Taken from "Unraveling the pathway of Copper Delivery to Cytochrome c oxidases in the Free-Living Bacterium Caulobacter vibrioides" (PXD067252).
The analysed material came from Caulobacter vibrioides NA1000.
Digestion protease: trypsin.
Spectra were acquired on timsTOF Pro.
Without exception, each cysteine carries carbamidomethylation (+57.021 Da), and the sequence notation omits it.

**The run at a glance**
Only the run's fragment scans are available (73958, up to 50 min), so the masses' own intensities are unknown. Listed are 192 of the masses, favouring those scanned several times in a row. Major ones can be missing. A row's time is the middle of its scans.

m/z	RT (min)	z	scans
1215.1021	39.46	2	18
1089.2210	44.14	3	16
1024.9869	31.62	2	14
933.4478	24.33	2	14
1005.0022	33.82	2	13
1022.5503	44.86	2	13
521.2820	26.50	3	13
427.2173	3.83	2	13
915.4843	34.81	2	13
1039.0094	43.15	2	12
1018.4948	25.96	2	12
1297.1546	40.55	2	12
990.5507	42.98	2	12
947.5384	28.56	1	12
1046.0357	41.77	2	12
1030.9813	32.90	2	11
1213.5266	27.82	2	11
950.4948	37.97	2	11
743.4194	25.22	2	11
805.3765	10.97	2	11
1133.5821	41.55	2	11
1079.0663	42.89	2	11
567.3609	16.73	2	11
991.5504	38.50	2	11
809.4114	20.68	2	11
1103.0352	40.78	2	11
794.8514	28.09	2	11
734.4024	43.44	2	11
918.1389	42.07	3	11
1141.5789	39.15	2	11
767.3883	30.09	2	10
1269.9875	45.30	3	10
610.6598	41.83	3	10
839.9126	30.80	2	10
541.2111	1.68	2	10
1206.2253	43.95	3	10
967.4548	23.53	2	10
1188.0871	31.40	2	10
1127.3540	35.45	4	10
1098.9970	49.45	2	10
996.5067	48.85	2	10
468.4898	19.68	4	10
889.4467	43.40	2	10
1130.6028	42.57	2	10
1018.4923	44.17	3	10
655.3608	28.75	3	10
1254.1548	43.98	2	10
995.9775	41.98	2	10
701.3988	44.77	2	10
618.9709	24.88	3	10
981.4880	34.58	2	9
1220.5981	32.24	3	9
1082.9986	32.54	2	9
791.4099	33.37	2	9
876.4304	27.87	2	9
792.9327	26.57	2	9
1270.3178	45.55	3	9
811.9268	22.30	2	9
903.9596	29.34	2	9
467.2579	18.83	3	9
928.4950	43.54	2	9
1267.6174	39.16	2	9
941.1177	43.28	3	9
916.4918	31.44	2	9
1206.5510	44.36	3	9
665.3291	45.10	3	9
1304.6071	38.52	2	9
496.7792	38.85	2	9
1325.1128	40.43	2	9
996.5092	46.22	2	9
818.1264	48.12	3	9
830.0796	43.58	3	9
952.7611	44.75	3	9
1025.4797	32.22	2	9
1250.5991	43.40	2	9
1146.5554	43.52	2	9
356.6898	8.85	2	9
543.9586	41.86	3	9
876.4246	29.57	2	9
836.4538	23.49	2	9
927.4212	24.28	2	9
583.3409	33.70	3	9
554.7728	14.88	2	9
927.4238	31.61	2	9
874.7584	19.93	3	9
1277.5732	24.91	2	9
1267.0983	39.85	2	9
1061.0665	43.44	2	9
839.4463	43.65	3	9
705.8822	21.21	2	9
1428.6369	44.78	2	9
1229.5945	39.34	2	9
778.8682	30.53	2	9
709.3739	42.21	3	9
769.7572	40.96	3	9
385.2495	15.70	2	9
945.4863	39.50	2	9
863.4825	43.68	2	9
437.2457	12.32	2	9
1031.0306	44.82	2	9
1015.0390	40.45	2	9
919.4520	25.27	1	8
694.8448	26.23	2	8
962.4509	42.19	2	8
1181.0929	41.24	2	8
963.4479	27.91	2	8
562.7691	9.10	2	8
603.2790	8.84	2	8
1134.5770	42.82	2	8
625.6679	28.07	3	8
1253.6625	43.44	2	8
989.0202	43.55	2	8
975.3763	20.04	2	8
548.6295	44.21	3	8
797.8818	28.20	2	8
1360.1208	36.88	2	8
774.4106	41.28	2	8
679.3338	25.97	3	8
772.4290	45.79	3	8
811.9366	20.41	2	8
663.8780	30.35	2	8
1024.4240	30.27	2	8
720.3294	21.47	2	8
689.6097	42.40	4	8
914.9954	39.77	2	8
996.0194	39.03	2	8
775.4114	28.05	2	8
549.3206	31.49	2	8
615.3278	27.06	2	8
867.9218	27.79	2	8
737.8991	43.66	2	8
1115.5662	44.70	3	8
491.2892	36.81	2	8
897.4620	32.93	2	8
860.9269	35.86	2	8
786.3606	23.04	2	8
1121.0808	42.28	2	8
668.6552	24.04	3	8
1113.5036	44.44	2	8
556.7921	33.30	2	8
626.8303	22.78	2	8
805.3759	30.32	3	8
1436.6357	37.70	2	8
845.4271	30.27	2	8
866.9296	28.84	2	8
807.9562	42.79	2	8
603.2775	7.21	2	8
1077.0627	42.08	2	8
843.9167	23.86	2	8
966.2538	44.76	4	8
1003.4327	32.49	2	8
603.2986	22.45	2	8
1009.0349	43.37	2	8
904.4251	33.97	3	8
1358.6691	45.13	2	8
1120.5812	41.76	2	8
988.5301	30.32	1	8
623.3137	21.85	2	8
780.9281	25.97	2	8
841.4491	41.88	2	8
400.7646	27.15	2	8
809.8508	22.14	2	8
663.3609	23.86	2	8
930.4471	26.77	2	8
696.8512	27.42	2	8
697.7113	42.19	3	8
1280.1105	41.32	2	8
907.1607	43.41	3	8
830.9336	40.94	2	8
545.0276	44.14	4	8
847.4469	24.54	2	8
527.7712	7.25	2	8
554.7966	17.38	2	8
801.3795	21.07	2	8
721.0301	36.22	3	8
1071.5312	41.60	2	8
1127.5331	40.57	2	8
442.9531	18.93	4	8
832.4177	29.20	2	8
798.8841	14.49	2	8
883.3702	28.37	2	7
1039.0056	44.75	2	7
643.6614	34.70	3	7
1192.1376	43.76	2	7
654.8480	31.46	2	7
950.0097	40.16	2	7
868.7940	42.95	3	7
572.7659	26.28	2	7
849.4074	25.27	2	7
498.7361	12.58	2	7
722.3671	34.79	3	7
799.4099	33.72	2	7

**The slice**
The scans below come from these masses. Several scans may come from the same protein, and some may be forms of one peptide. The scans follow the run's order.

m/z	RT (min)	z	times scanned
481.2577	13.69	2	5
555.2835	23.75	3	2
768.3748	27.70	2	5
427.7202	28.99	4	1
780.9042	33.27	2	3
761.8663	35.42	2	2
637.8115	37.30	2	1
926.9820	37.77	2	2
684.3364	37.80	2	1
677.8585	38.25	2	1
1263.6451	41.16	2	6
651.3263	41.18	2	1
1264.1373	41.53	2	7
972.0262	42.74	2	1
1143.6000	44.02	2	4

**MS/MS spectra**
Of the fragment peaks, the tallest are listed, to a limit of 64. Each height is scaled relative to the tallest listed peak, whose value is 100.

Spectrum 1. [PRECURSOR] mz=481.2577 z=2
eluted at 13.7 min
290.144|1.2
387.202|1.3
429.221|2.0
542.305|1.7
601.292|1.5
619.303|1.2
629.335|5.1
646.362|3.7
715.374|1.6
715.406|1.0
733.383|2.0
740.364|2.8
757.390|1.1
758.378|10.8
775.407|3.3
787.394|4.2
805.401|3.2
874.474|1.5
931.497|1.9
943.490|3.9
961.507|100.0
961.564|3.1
Best candidate: SVESIRDR
How sure: confident
Protein: Elongation factor G (fusA, B8H414)
Fragment annotation:
mz,ion
290.14,y2
429.22,y3-NH3
542.31,y4-NH3
629.34,y5-NH3
646.36,y5
757.39,y6-H2O
758.38,y6-NH3
775.41,y6
787.39,b7
874.47,y7
961.51,precursor

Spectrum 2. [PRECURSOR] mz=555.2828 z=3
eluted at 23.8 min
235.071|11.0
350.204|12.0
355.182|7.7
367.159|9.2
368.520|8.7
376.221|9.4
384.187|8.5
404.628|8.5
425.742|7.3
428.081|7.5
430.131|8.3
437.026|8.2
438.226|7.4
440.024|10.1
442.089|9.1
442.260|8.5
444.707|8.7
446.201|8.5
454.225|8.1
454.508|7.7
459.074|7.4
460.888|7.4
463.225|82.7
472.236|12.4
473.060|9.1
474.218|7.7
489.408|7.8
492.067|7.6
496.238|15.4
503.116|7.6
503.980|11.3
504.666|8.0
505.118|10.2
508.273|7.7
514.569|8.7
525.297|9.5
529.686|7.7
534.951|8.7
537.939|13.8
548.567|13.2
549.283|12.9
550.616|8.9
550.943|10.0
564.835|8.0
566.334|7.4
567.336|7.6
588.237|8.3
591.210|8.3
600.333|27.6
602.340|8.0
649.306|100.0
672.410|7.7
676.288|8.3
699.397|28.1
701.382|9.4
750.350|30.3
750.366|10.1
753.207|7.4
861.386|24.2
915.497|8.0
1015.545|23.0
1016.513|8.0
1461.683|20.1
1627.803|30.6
Best candidate: KALETGVSQTWSNSR
How sure: probable
Protein: 17 kDa surface antigen (CCNA_00359, A0A0H3C5P3)
Fragment annotation:
mz,ion
350.20,b7++
442.26,b4
446.20,y4-NH3
463.23,y4
474.22,y8-H2O++
508.27,b10++
525.30,b5-H2O
549.28,precursor-H2O+++
600.33,b6
649.31,y5
699.40,b7
750.35,y6
861.39,y7-NH3
1015.55,b10

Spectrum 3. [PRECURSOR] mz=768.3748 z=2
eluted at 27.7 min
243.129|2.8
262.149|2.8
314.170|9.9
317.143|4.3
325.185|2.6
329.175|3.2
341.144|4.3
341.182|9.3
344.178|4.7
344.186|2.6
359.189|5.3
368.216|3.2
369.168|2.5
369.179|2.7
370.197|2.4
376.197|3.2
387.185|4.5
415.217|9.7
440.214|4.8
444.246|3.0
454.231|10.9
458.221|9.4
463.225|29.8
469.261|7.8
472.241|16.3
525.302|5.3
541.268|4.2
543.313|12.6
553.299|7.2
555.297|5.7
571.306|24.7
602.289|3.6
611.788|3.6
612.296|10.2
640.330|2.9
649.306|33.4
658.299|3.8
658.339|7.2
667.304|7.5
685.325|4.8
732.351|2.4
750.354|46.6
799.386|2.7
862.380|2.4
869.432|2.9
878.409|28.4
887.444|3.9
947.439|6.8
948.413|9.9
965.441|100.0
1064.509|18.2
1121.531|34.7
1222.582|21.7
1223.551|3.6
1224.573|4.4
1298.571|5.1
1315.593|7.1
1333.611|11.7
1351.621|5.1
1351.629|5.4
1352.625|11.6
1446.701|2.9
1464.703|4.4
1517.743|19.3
Compared with scan 2, this peptide measures about 128.09 Da lighter. Recurring here: that scan's y4, y5 and y6. Shifted by that mass: that scan's b4 to 314.17 (b3 here), b6 to 472.24 (b5 here), b7 to 571.31 (b6 here), b10 to 887.44 (b9 here).
Best candidate: ALETGVSQTWSNSR
How sure: confident
Protein: 17 kDa surface antigen (CCNA_00359, A0A0H3C5P3)
Fragment annotation:
mz,ion
262.15,y2
314.17,b3
317.14,internal SQT
344.18,internal LET
376.20,y3
387.19,internal ETGV
415.22,b4
444.25,a5
454.23,b5-H2O
463.23,y4
472.24,b5
543.31,a6
553.30,b6-H2O
571.31,b6
611.79,y11++
640.33,b7-H2O
649.31,y5
658.34,b7
667.30,y12-H2O++
750.35,y6
869.43,b9-H2O
878.41,y7
887.44,b9
947.44,y8-H2O
948.41,y8-NH3
965.44,y8
1064.51,y9
1121.53,y10
1222.58,y11
1333.61,y12-H2O
1351.62,y12
1446.70,y13-H2O
1464.70,y13

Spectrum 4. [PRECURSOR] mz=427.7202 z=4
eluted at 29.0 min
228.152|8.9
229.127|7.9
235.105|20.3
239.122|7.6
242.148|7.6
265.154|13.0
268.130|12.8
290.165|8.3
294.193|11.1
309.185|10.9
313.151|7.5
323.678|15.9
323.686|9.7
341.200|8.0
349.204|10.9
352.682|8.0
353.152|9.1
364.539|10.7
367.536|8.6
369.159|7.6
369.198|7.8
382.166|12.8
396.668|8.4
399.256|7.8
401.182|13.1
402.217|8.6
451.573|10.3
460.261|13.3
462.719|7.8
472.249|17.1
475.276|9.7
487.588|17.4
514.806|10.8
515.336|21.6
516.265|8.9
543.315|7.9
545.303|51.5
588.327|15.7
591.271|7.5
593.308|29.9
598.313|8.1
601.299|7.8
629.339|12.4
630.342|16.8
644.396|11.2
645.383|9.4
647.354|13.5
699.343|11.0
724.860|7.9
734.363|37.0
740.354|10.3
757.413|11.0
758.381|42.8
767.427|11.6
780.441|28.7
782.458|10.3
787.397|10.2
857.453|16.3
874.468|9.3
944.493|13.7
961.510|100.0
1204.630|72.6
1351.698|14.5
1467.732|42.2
Best candidate: IGADFDKSVESIRDR
How sure: confident
Protein: Elongation factor G (fusA, B8H414)
Fragment annotation:
mz,ion
242.15,b3
323.69,y5++
402.22,y10+++
472.25,y8-H2O++
545.30,y9++
629.34,y5-NH3
724.86,y12-H2O++
758.38,y6-NH3
857.45,y7-NH3
874.47,y7
944.49,y8-NH3
961.51,y8
1204.63,y10
1351.70,y11

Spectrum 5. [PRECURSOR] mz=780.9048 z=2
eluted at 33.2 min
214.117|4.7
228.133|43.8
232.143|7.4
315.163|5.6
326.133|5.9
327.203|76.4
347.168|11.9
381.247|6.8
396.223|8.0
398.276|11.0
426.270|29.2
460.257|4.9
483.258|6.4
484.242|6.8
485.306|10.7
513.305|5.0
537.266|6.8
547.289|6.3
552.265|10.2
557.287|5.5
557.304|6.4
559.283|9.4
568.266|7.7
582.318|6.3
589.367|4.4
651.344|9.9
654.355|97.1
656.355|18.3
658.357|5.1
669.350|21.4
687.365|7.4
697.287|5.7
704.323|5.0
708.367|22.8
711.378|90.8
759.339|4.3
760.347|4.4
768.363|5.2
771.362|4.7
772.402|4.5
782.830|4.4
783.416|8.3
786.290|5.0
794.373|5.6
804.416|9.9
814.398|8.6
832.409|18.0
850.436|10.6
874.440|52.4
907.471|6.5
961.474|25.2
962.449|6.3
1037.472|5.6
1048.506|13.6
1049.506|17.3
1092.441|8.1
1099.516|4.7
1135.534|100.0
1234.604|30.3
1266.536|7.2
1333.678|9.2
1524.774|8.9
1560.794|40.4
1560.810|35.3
Best candidate: INVVSSSYGPPIDGR
How sure: confident
Protein: 17 kDa surface antigen (CCNA_00359, A0A0H3C5P3)
Fragment annotation:
mz,ion
214.12,internal NV
228.13,b2
232.14,y2
327.20,b3
347.17,y3
398.28,a4
426.27,b4
460.26,y4
485.31,a5
513.31,b5
557.30,y5
568.27,y11++
582.32,b6-H2O
654.36,y6
669.35,b7-H2O
687.37,b7
711.38,y7
772.40,precursor-NH3++
832.41,b8-H2O
850.44,b8
874.44,y8
961.47,y9
1048.51,y10
1049.51,y10 iso1
1135.53,y11
1234.60,y12
1333.68,y13
1560.79,precursor

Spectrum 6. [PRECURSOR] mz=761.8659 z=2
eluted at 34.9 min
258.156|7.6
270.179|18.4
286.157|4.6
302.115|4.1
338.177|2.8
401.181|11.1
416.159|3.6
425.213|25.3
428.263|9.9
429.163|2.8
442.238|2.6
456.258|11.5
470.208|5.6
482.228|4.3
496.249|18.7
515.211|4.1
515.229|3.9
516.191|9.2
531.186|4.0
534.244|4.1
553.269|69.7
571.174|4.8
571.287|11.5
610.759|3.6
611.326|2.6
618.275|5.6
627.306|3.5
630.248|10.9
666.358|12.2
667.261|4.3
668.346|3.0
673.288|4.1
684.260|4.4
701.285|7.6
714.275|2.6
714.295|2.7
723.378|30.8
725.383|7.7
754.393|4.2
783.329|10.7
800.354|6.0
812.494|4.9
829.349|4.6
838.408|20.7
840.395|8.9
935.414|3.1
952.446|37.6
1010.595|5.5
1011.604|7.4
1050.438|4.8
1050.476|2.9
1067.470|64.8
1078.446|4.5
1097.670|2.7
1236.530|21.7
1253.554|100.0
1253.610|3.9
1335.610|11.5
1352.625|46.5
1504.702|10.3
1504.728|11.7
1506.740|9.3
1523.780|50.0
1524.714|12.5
Best candidate: AVVWDNDGLGASYR
How sure: confident
Protein: Elongation factor G (fusA, B8H414)
Fragment annotation:
mz,ion
270.18,b3
286.16,internal VW
302.12,internal WD
338.18,y2
401.18,internal VWD
425.21,y3
428.26,a4
456.26,b4
496.25,y4
534.24,y10++
553.27,y5
571.29,b5
618.28,y11-H2O++
666.36,y6
723.38,y7
783.33,b7-NH3
800.35,b7
838.41,y8
935.41,y9-NH3
952.45,y9
1050.44,y10-NH3
1067.47,y10
1236.53,y11-NH3
1253.55,y11
1335.61,y12-NH3
1352.63,y12

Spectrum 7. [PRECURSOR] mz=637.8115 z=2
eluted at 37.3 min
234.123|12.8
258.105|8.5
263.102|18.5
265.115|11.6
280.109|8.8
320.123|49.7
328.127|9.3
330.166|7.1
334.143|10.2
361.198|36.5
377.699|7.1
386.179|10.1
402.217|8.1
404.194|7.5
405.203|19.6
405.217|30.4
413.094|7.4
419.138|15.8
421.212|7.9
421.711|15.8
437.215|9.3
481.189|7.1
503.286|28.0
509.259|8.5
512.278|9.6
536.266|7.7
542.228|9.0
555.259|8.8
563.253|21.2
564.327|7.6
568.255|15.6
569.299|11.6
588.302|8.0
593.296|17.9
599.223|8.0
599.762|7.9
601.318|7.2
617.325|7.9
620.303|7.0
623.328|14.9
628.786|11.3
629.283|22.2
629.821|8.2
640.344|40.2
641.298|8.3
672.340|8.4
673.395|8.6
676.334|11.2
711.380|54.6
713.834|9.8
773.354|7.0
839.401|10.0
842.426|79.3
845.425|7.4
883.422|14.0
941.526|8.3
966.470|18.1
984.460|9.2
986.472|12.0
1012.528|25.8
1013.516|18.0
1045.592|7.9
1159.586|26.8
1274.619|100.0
Best candidate: N(+0.98)FGIMAHIDAGK
How sure: confident
Protein: Elongation factor G (fusA, B8H414)
Fragment annotation:
mz,ion
263.10,b2
320.12,b3
421.71,y8++
437.22,internal AHID
503.29,y5
640.34,y6
711.38,y7
842.43,y8
1012.53,y10
1159.59,y11
1274.62,precursor

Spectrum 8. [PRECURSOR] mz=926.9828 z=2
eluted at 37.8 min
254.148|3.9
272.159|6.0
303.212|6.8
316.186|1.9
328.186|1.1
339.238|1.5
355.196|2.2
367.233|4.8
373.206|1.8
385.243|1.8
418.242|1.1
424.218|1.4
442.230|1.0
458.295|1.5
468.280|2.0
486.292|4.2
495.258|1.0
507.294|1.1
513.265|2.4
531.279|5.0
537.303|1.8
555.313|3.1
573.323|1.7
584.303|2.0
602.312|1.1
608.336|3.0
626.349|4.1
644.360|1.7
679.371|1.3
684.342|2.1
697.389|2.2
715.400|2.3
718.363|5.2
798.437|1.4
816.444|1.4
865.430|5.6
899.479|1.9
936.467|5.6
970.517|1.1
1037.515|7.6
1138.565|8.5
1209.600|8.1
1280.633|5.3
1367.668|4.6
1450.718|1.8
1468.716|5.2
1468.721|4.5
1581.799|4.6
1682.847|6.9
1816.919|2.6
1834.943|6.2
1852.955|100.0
Best candidate: GITITSAATTAFWNDKR
How sure: confident
Protein: Elongation factor G (fusA, B8H414)
Fragment annotation:
mz,ion
254.15,b3-H2O
272.16,b3
303.21,y2
316.19,internal TIT
367.23,b4-H2O
373.21,internal ITSA
385.24,b4
418.24,y3
458.30,a5
468.28,b5-H2O
486.29,b5
555.31,b6-H2O
573.32,b6
626.35,b7-H2O
644.36,b7
684.34,y12++
697.39,b8-H2O
715.40,b8
718.36,y5
798.44,b9-H2O
816.44,b9
865.43,y6
899.48,b10-H2O
936.47,y7
970.52,b11-H2O
1037.52,y8
1138.57,y9
1209.60,y10
1280.63,y11
1367.67,y12
1450.72,y13-H2O
1468.72,y13
1581.80,y14
1682.85,y15
1852.96,precursor

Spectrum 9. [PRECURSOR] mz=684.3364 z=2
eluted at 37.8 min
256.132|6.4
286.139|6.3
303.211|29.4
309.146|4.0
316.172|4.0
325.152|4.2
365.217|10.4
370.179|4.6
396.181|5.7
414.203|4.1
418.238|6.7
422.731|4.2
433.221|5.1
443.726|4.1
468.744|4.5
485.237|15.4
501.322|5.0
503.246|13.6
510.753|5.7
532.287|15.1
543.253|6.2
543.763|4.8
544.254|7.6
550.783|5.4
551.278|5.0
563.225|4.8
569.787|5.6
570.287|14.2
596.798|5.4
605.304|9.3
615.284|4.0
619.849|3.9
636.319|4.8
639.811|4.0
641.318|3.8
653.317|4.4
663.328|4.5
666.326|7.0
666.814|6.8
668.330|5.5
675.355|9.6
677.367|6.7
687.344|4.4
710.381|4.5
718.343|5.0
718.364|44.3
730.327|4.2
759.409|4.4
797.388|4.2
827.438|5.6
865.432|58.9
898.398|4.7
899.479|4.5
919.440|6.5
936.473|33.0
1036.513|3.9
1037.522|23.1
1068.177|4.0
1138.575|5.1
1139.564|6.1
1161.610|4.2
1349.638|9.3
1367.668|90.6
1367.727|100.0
Compared with scan 8, the neutral mass is about 485.29 Da lighter. Recurring here: scan 8's y2, y3, y5, y6, y7, y8 and y9.
Best candidate: SAATTAFWNDKR
How sure: confident
Protein: Elongation factor G (fusA, B8H414)
Fragment annotation:
mz,ion
303.21,y2
414.20,b5-H2O
418.24,y3
433.22,y6++
468.74,y7++
485.24,b6-H2O
503.25,b6
510.75,y8-NH3++
532.29,y4
544.25,internal WNDK
563.23,internal FWND
569.79,y9++
596.80,y10-NH3++
605.30,y10++
718.36,y5
865.43,y6
919.44,y7-NH3
936.47,y7
1037.52,y8
1138.58,y9
1367.67,precursor

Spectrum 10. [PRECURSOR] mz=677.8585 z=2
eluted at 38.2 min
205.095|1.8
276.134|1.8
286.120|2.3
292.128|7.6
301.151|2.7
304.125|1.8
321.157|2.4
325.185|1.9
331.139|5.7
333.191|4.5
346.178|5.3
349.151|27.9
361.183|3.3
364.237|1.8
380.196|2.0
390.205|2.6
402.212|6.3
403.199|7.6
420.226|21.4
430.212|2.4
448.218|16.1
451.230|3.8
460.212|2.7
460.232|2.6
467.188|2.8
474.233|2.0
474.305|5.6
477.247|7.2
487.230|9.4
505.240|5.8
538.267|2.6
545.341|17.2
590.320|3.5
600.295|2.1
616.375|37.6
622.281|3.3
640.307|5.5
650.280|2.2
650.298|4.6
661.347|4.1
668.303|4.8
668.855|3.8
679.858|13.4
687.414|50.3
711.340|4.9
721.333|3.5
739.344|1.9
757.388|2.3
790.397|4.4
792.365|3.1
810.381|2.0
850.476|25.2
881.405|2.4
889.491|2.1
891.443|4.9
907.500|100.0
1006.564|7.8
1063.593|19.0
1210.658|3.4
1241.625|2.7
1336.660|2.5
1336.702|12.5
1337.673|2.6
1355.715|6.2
Best candidate: SGFGVGYAAASLVR
How sure: confident
Protein: 17 kDa surface antigen (CCNA_00359, A0A0H3C5P3)
Fragment annotation:
mz,ion
205.10,internal GF
292.13,b3
301.15,internal AAAS
321.16,a4
331.14,b4-H2O
349.15,b4
420.23,a5
430.21,b5-H2O
448.22,b5
474.31,y4
477.25,a6
487.23,b6-H2O
505.24,b6
545.34,y5
616.38,y6
640.31,a7
650.30,b7-H2O
668.30,b7
668.86,precursor-H2O++
687.41,y7
721.33,b8-H2O
739.34,b8
792.37,b9-H2O
810.38,b9
850.48,y8
881.41,b10
889.49,y9-H2O
907.50,y9
1006.56,y10
1063.59,y11
1210.66,y12

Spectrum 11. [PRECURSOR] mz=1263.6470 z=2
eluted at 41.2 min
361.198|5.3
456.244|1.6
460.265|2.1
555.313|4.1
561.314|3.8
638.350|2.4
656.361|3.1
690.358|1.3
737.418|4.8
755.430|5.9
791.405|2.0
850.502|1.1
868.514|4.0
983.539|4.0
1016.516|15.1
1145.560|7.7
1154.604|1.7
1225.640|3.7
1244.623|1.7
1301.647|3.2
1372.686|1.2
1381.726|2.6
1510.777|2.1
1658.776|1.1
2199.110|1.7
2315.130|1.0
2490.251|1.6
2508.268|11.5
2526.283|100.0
Best candidate: VLDGAVTVLDGNAGVEPQTETVWR
How sure: confident
Protein: Elongation factor G (fusA, B8H414)
Fragment annotation:
mz,ion
361.20,y2
456.24,b5
460.27,y3
555.31,b6
561.31,y4
638.35,b7-H2O
656.36,b7
690.36,y5
737.42,b8-H2O
755.43,b8
791.41,y6
850.50,b9-H2O
868.51,b9
983.54,b10
1016.52,y8
1145.56,y9
1154.60,b12
1225.64,b13
1244.62,y10
1301.65,y11
1372.69,y12
1381.73,b15
1510.78,b16
1658.78,y15
2199.11,y21
2526.28,precursor

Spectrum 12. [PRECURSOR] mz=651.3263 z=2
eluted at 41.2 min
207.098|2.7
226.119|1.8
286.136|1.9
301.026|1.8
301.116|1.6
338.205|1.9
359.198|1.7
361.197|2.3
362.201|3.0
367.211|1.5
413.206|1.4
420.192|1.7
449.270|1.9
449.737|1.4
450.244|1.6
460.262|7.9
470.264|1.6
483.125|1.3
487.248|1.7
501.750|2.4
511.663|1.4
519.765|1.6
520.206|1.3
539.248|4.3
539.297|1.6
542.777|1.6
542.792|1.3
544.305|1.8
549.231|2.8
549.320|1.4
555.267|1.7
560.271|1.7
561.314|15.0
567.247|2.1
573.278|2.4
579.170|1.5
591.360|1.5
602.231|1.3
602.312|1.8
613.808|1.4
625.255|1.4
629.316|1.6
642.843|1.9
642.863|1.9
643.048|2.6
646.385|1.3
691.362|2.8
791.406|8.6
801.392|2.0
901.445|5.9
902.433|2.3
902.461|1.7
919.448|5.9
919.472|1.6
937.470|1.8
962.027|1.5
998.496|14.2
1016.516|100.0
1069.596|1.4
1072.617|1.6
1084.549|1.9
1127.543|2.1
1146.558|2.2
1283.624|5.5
Relative to scan 11, the neutral mass is about 1224.64 Da lighter. The peaks in common include scan 11's y2, y3, y4, y6 and y8. Shifted by that mass: scan 11's b16 to 286.14 (b3 here).
Best candidate: GVEPQTETVWR
How sure: confident
Protein: Elongation factor G (fusA, B8H414)
Fragment annotation:
mz,ion
226.12,internal PQ
286.14,b3
361.20,y2
460.26,y3
561.31,y4
573.28,y9++
613.81,y10-H2O++
791.41,y6
901.45,y7-H2O
902.43,y7-NH3
919.47,y7
998.50,y8-H2O
1016.52,y8
1127.54,b10

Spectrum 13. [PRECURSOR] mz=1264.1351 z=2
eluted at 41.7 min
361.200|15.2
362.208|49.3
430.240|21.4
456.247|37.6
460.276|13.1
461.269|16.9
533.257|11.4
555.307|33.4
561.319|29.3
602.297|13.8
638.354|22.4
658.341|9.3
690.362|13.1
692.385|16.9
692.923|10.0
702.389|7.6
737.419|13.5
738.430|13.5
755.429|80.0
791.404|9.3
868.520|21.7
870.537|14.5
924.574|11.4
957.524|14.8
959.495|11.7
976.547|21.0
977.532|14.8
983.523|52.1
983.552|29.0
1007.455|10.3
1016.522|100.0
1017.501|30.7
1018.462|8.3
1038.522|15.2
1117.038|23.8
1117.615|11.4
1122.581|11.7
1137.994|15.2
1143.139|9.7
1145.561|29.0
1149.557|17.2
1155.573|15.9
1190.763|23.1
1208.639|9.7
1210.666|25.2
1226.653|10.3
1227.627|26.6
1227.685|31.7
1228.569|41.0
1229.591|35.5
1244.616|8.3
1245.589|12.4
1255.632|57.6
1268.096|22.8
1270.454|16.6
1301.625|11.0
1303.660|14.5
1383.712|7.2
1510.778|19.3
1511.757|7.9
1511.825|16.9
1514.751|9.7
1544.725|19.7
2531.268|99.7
Compared with scan 11, the neutral mass is about 0.98 Da heavier. Shared peaks include that scan's y2, y4, y5, y6, y8, y9, y10 and y11. Shifted by that mass: that scan's b12 to 1155.57, b16 to 1511.76.
Best candidate: VLDGAVTVLDGN(+0.98)AGVEPQTETVWR
How sure: probable
Protein: Elongation factor G (fusA, B8H414)
Fragment annotation:
mz,ion
361.20,y2
456.25,b5
555.31,b6
561.32,y4
638.35,b7-H2O
690.36,y5
737.42,b8-H2O
755.43,b8
791.40,y6
868.52,b9
983.55,b10
1016.52,y8
1145.56,y9
1149.56,y22-NH3++
1155.57,b12
1208.64,b13-H2O
1244.62,y10
1255.63,precursor-NH3++
1301.63,y11
1511.76,b16
1544.73,y14

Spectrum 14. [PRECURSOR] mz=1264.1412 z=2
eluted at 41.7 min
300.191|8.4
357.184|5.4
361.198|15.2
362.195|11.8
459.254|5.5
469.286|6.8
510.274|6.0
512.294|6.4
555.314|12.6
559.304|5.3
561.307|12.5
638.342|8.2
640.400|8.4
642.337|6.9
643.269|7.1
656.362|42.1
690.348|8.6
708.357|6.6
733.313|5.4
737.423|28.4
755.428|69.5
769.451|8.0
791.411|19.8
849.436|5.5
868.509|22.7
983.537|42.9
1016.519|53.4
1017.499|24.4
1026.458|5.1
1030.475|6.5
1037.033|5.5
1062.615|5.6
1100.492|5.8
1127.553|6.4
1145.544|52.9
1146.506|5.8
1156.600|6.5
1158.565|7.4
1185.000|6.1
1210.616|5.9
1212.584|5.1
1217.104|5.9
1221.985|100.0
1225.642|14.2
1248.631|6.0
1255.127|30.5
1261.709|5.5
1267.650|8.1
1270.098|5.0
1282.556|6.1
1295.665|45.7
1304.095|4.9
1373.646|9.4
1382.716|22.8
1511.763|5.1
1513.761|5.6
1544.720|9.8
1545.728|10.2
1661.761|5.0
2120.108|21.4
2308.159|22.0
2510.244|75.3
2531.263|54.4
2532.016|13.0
Same neutral mass and time as scan 13, whose b16, y2, y4, y5, y6, y8, y9 and y14 recur. So this is probably the same peptide, though this scan can't settle it alone.
Best candidate: unidentified

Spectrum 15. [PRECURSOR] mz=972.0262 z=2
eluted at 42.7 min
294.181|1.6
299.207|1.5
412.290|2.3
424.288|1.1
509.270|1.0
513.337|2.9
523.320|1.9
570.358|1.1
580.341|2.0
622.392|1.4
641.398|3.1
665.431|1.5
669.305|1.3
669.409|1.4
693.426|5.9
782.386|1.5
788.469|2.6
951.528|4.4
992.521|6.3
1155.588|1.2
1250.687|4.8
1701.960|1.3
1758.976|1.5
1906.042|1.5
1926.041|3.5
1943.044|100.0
Best candidate: KAVLTGAFYPILCGSAFK
How sure: confident
Protein: Elongation factor G (fusA, B8H414)
Fragment annotation:
mz,ion
294.18,y2
299.21,b3
412.29,b4
509.27,y5
513.34,b5
570.36,b6
641.40,b7
669.31,y6
782.39,y7
788.47,b8
951.53,b9
992.52,y9
1155.59,y10
1943.04,precursor
Another precursor seems to contribute: ALGPLAGLPEGGGALPVAGVAR/2 at m/z 972.06, with b6 523.32, b7 580.34, b8 693.43, y14 1250.69, y19 1701.96, y20 1758.98

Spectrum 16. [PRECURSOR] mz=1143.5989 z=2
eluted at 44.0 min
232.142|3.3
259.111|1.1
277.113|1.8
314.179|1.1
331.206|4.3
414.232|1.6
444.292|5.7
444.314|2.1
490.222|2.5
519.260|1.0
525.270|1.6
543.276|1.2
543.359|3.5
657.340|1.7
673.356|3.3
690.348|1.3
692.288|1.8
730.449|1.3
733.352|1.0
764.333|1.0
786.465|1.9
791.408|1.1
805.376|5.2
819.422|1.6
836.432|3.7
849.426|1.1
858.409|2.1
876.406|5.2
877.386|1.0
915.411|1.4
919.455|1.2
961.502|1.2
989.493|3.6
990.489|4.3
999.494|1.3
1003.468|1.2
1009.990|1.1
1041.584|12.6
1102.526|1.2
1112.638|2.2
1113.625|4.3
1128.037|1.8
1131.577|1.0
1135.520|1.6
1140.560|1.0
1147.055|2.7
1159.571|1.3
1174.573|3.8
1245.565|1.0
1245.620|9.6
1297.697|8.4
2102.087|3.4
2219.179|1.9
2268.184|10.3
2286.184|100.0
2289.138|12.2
Best candidate: LAAGETFDAIGQAPTGGWVLVGR
How sure: confident
Protein: 17 kDa surface antigen (CCNA_00359, A0A0H3C5P3)
Fragment annotation:
mz,ion
232.14,y2
314.18,y3-NH3
331.21,y3
444.29,y4
525.27,b6-H2O
543.28,b6
543.36,y5
690.35,b7
786.47,y7
805.38,b8
858.41,b9-H2O
876.41,b9
961.50,a10
989.49,b10
990.49,b10 iso1
1041.58,y10
1112.64,y11
1174.57,b12
1245.62,b13
1297.70,y13
2102.09,y21
2286.18,precursor

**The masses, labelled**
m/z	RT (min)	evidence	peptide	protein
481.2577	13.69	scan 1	SVESIRDR	fusA
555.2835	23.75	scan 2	KALETGVSQTWSNSR	17 kDa surface antigen (A0A0H3C5P3)
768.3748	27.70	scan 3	ALETGVSQTWSNSR	17 kDa surface antigen (A0A0H3C5P3)
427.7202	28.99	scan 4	IGADFDKSVESIRDR	fusA
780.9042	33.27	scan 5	INVVSSSYGPPIDGR	17 kDa surface antigen (A0A0H3C5P3)
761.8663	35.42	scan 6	AVVWDNDGLGASYR	fusA
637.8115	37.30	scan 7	N(+0.98)FGIMAHIDAGK	fusA
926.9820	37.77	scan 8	GITITSAATTAFWNDKR	fusA
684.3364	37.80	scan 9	SAATTAFWNDKR	fusA
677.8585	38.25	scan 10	SGFGVGYAAASLVR	17 kDa surface antigen (A0A0H3C5P3)
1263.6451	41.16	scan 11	VLDGAVTVLDGNAGVEPQTETVWR	fusA
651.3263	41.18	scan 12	GVEPQTETVWR	fusA
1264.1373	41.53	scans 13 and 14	VLDGAVTVLDGN(+0.98)AGVEPQTETVWR	fusA
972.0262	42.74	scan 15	KAVLTGAFYPILCGSAFK	fusA
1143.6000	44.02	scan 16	LAAGETFDAIGQAPTGGWVLVGR	17 kDa surface antigen (A0A0H3C5P3)

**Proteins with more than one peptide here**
- Scans 1, 4, 6, 7, 8, 9, 11, 12, 13 and 15: 9 peptides of Elongation factor G (fusA, B8H414). These scans cover residues 12-23, 60-76, 98-121, 140-154, 183-196 and 247-264 of its 692 residues.
- Scans 2, 3, 5, 10 and 16: 5 peptides of 17 kDa surface antigen (CCNA_00359, A0A0H3C5P3). These scans cover residues 108-122, 129-143 and 186-222 of its 265 residues.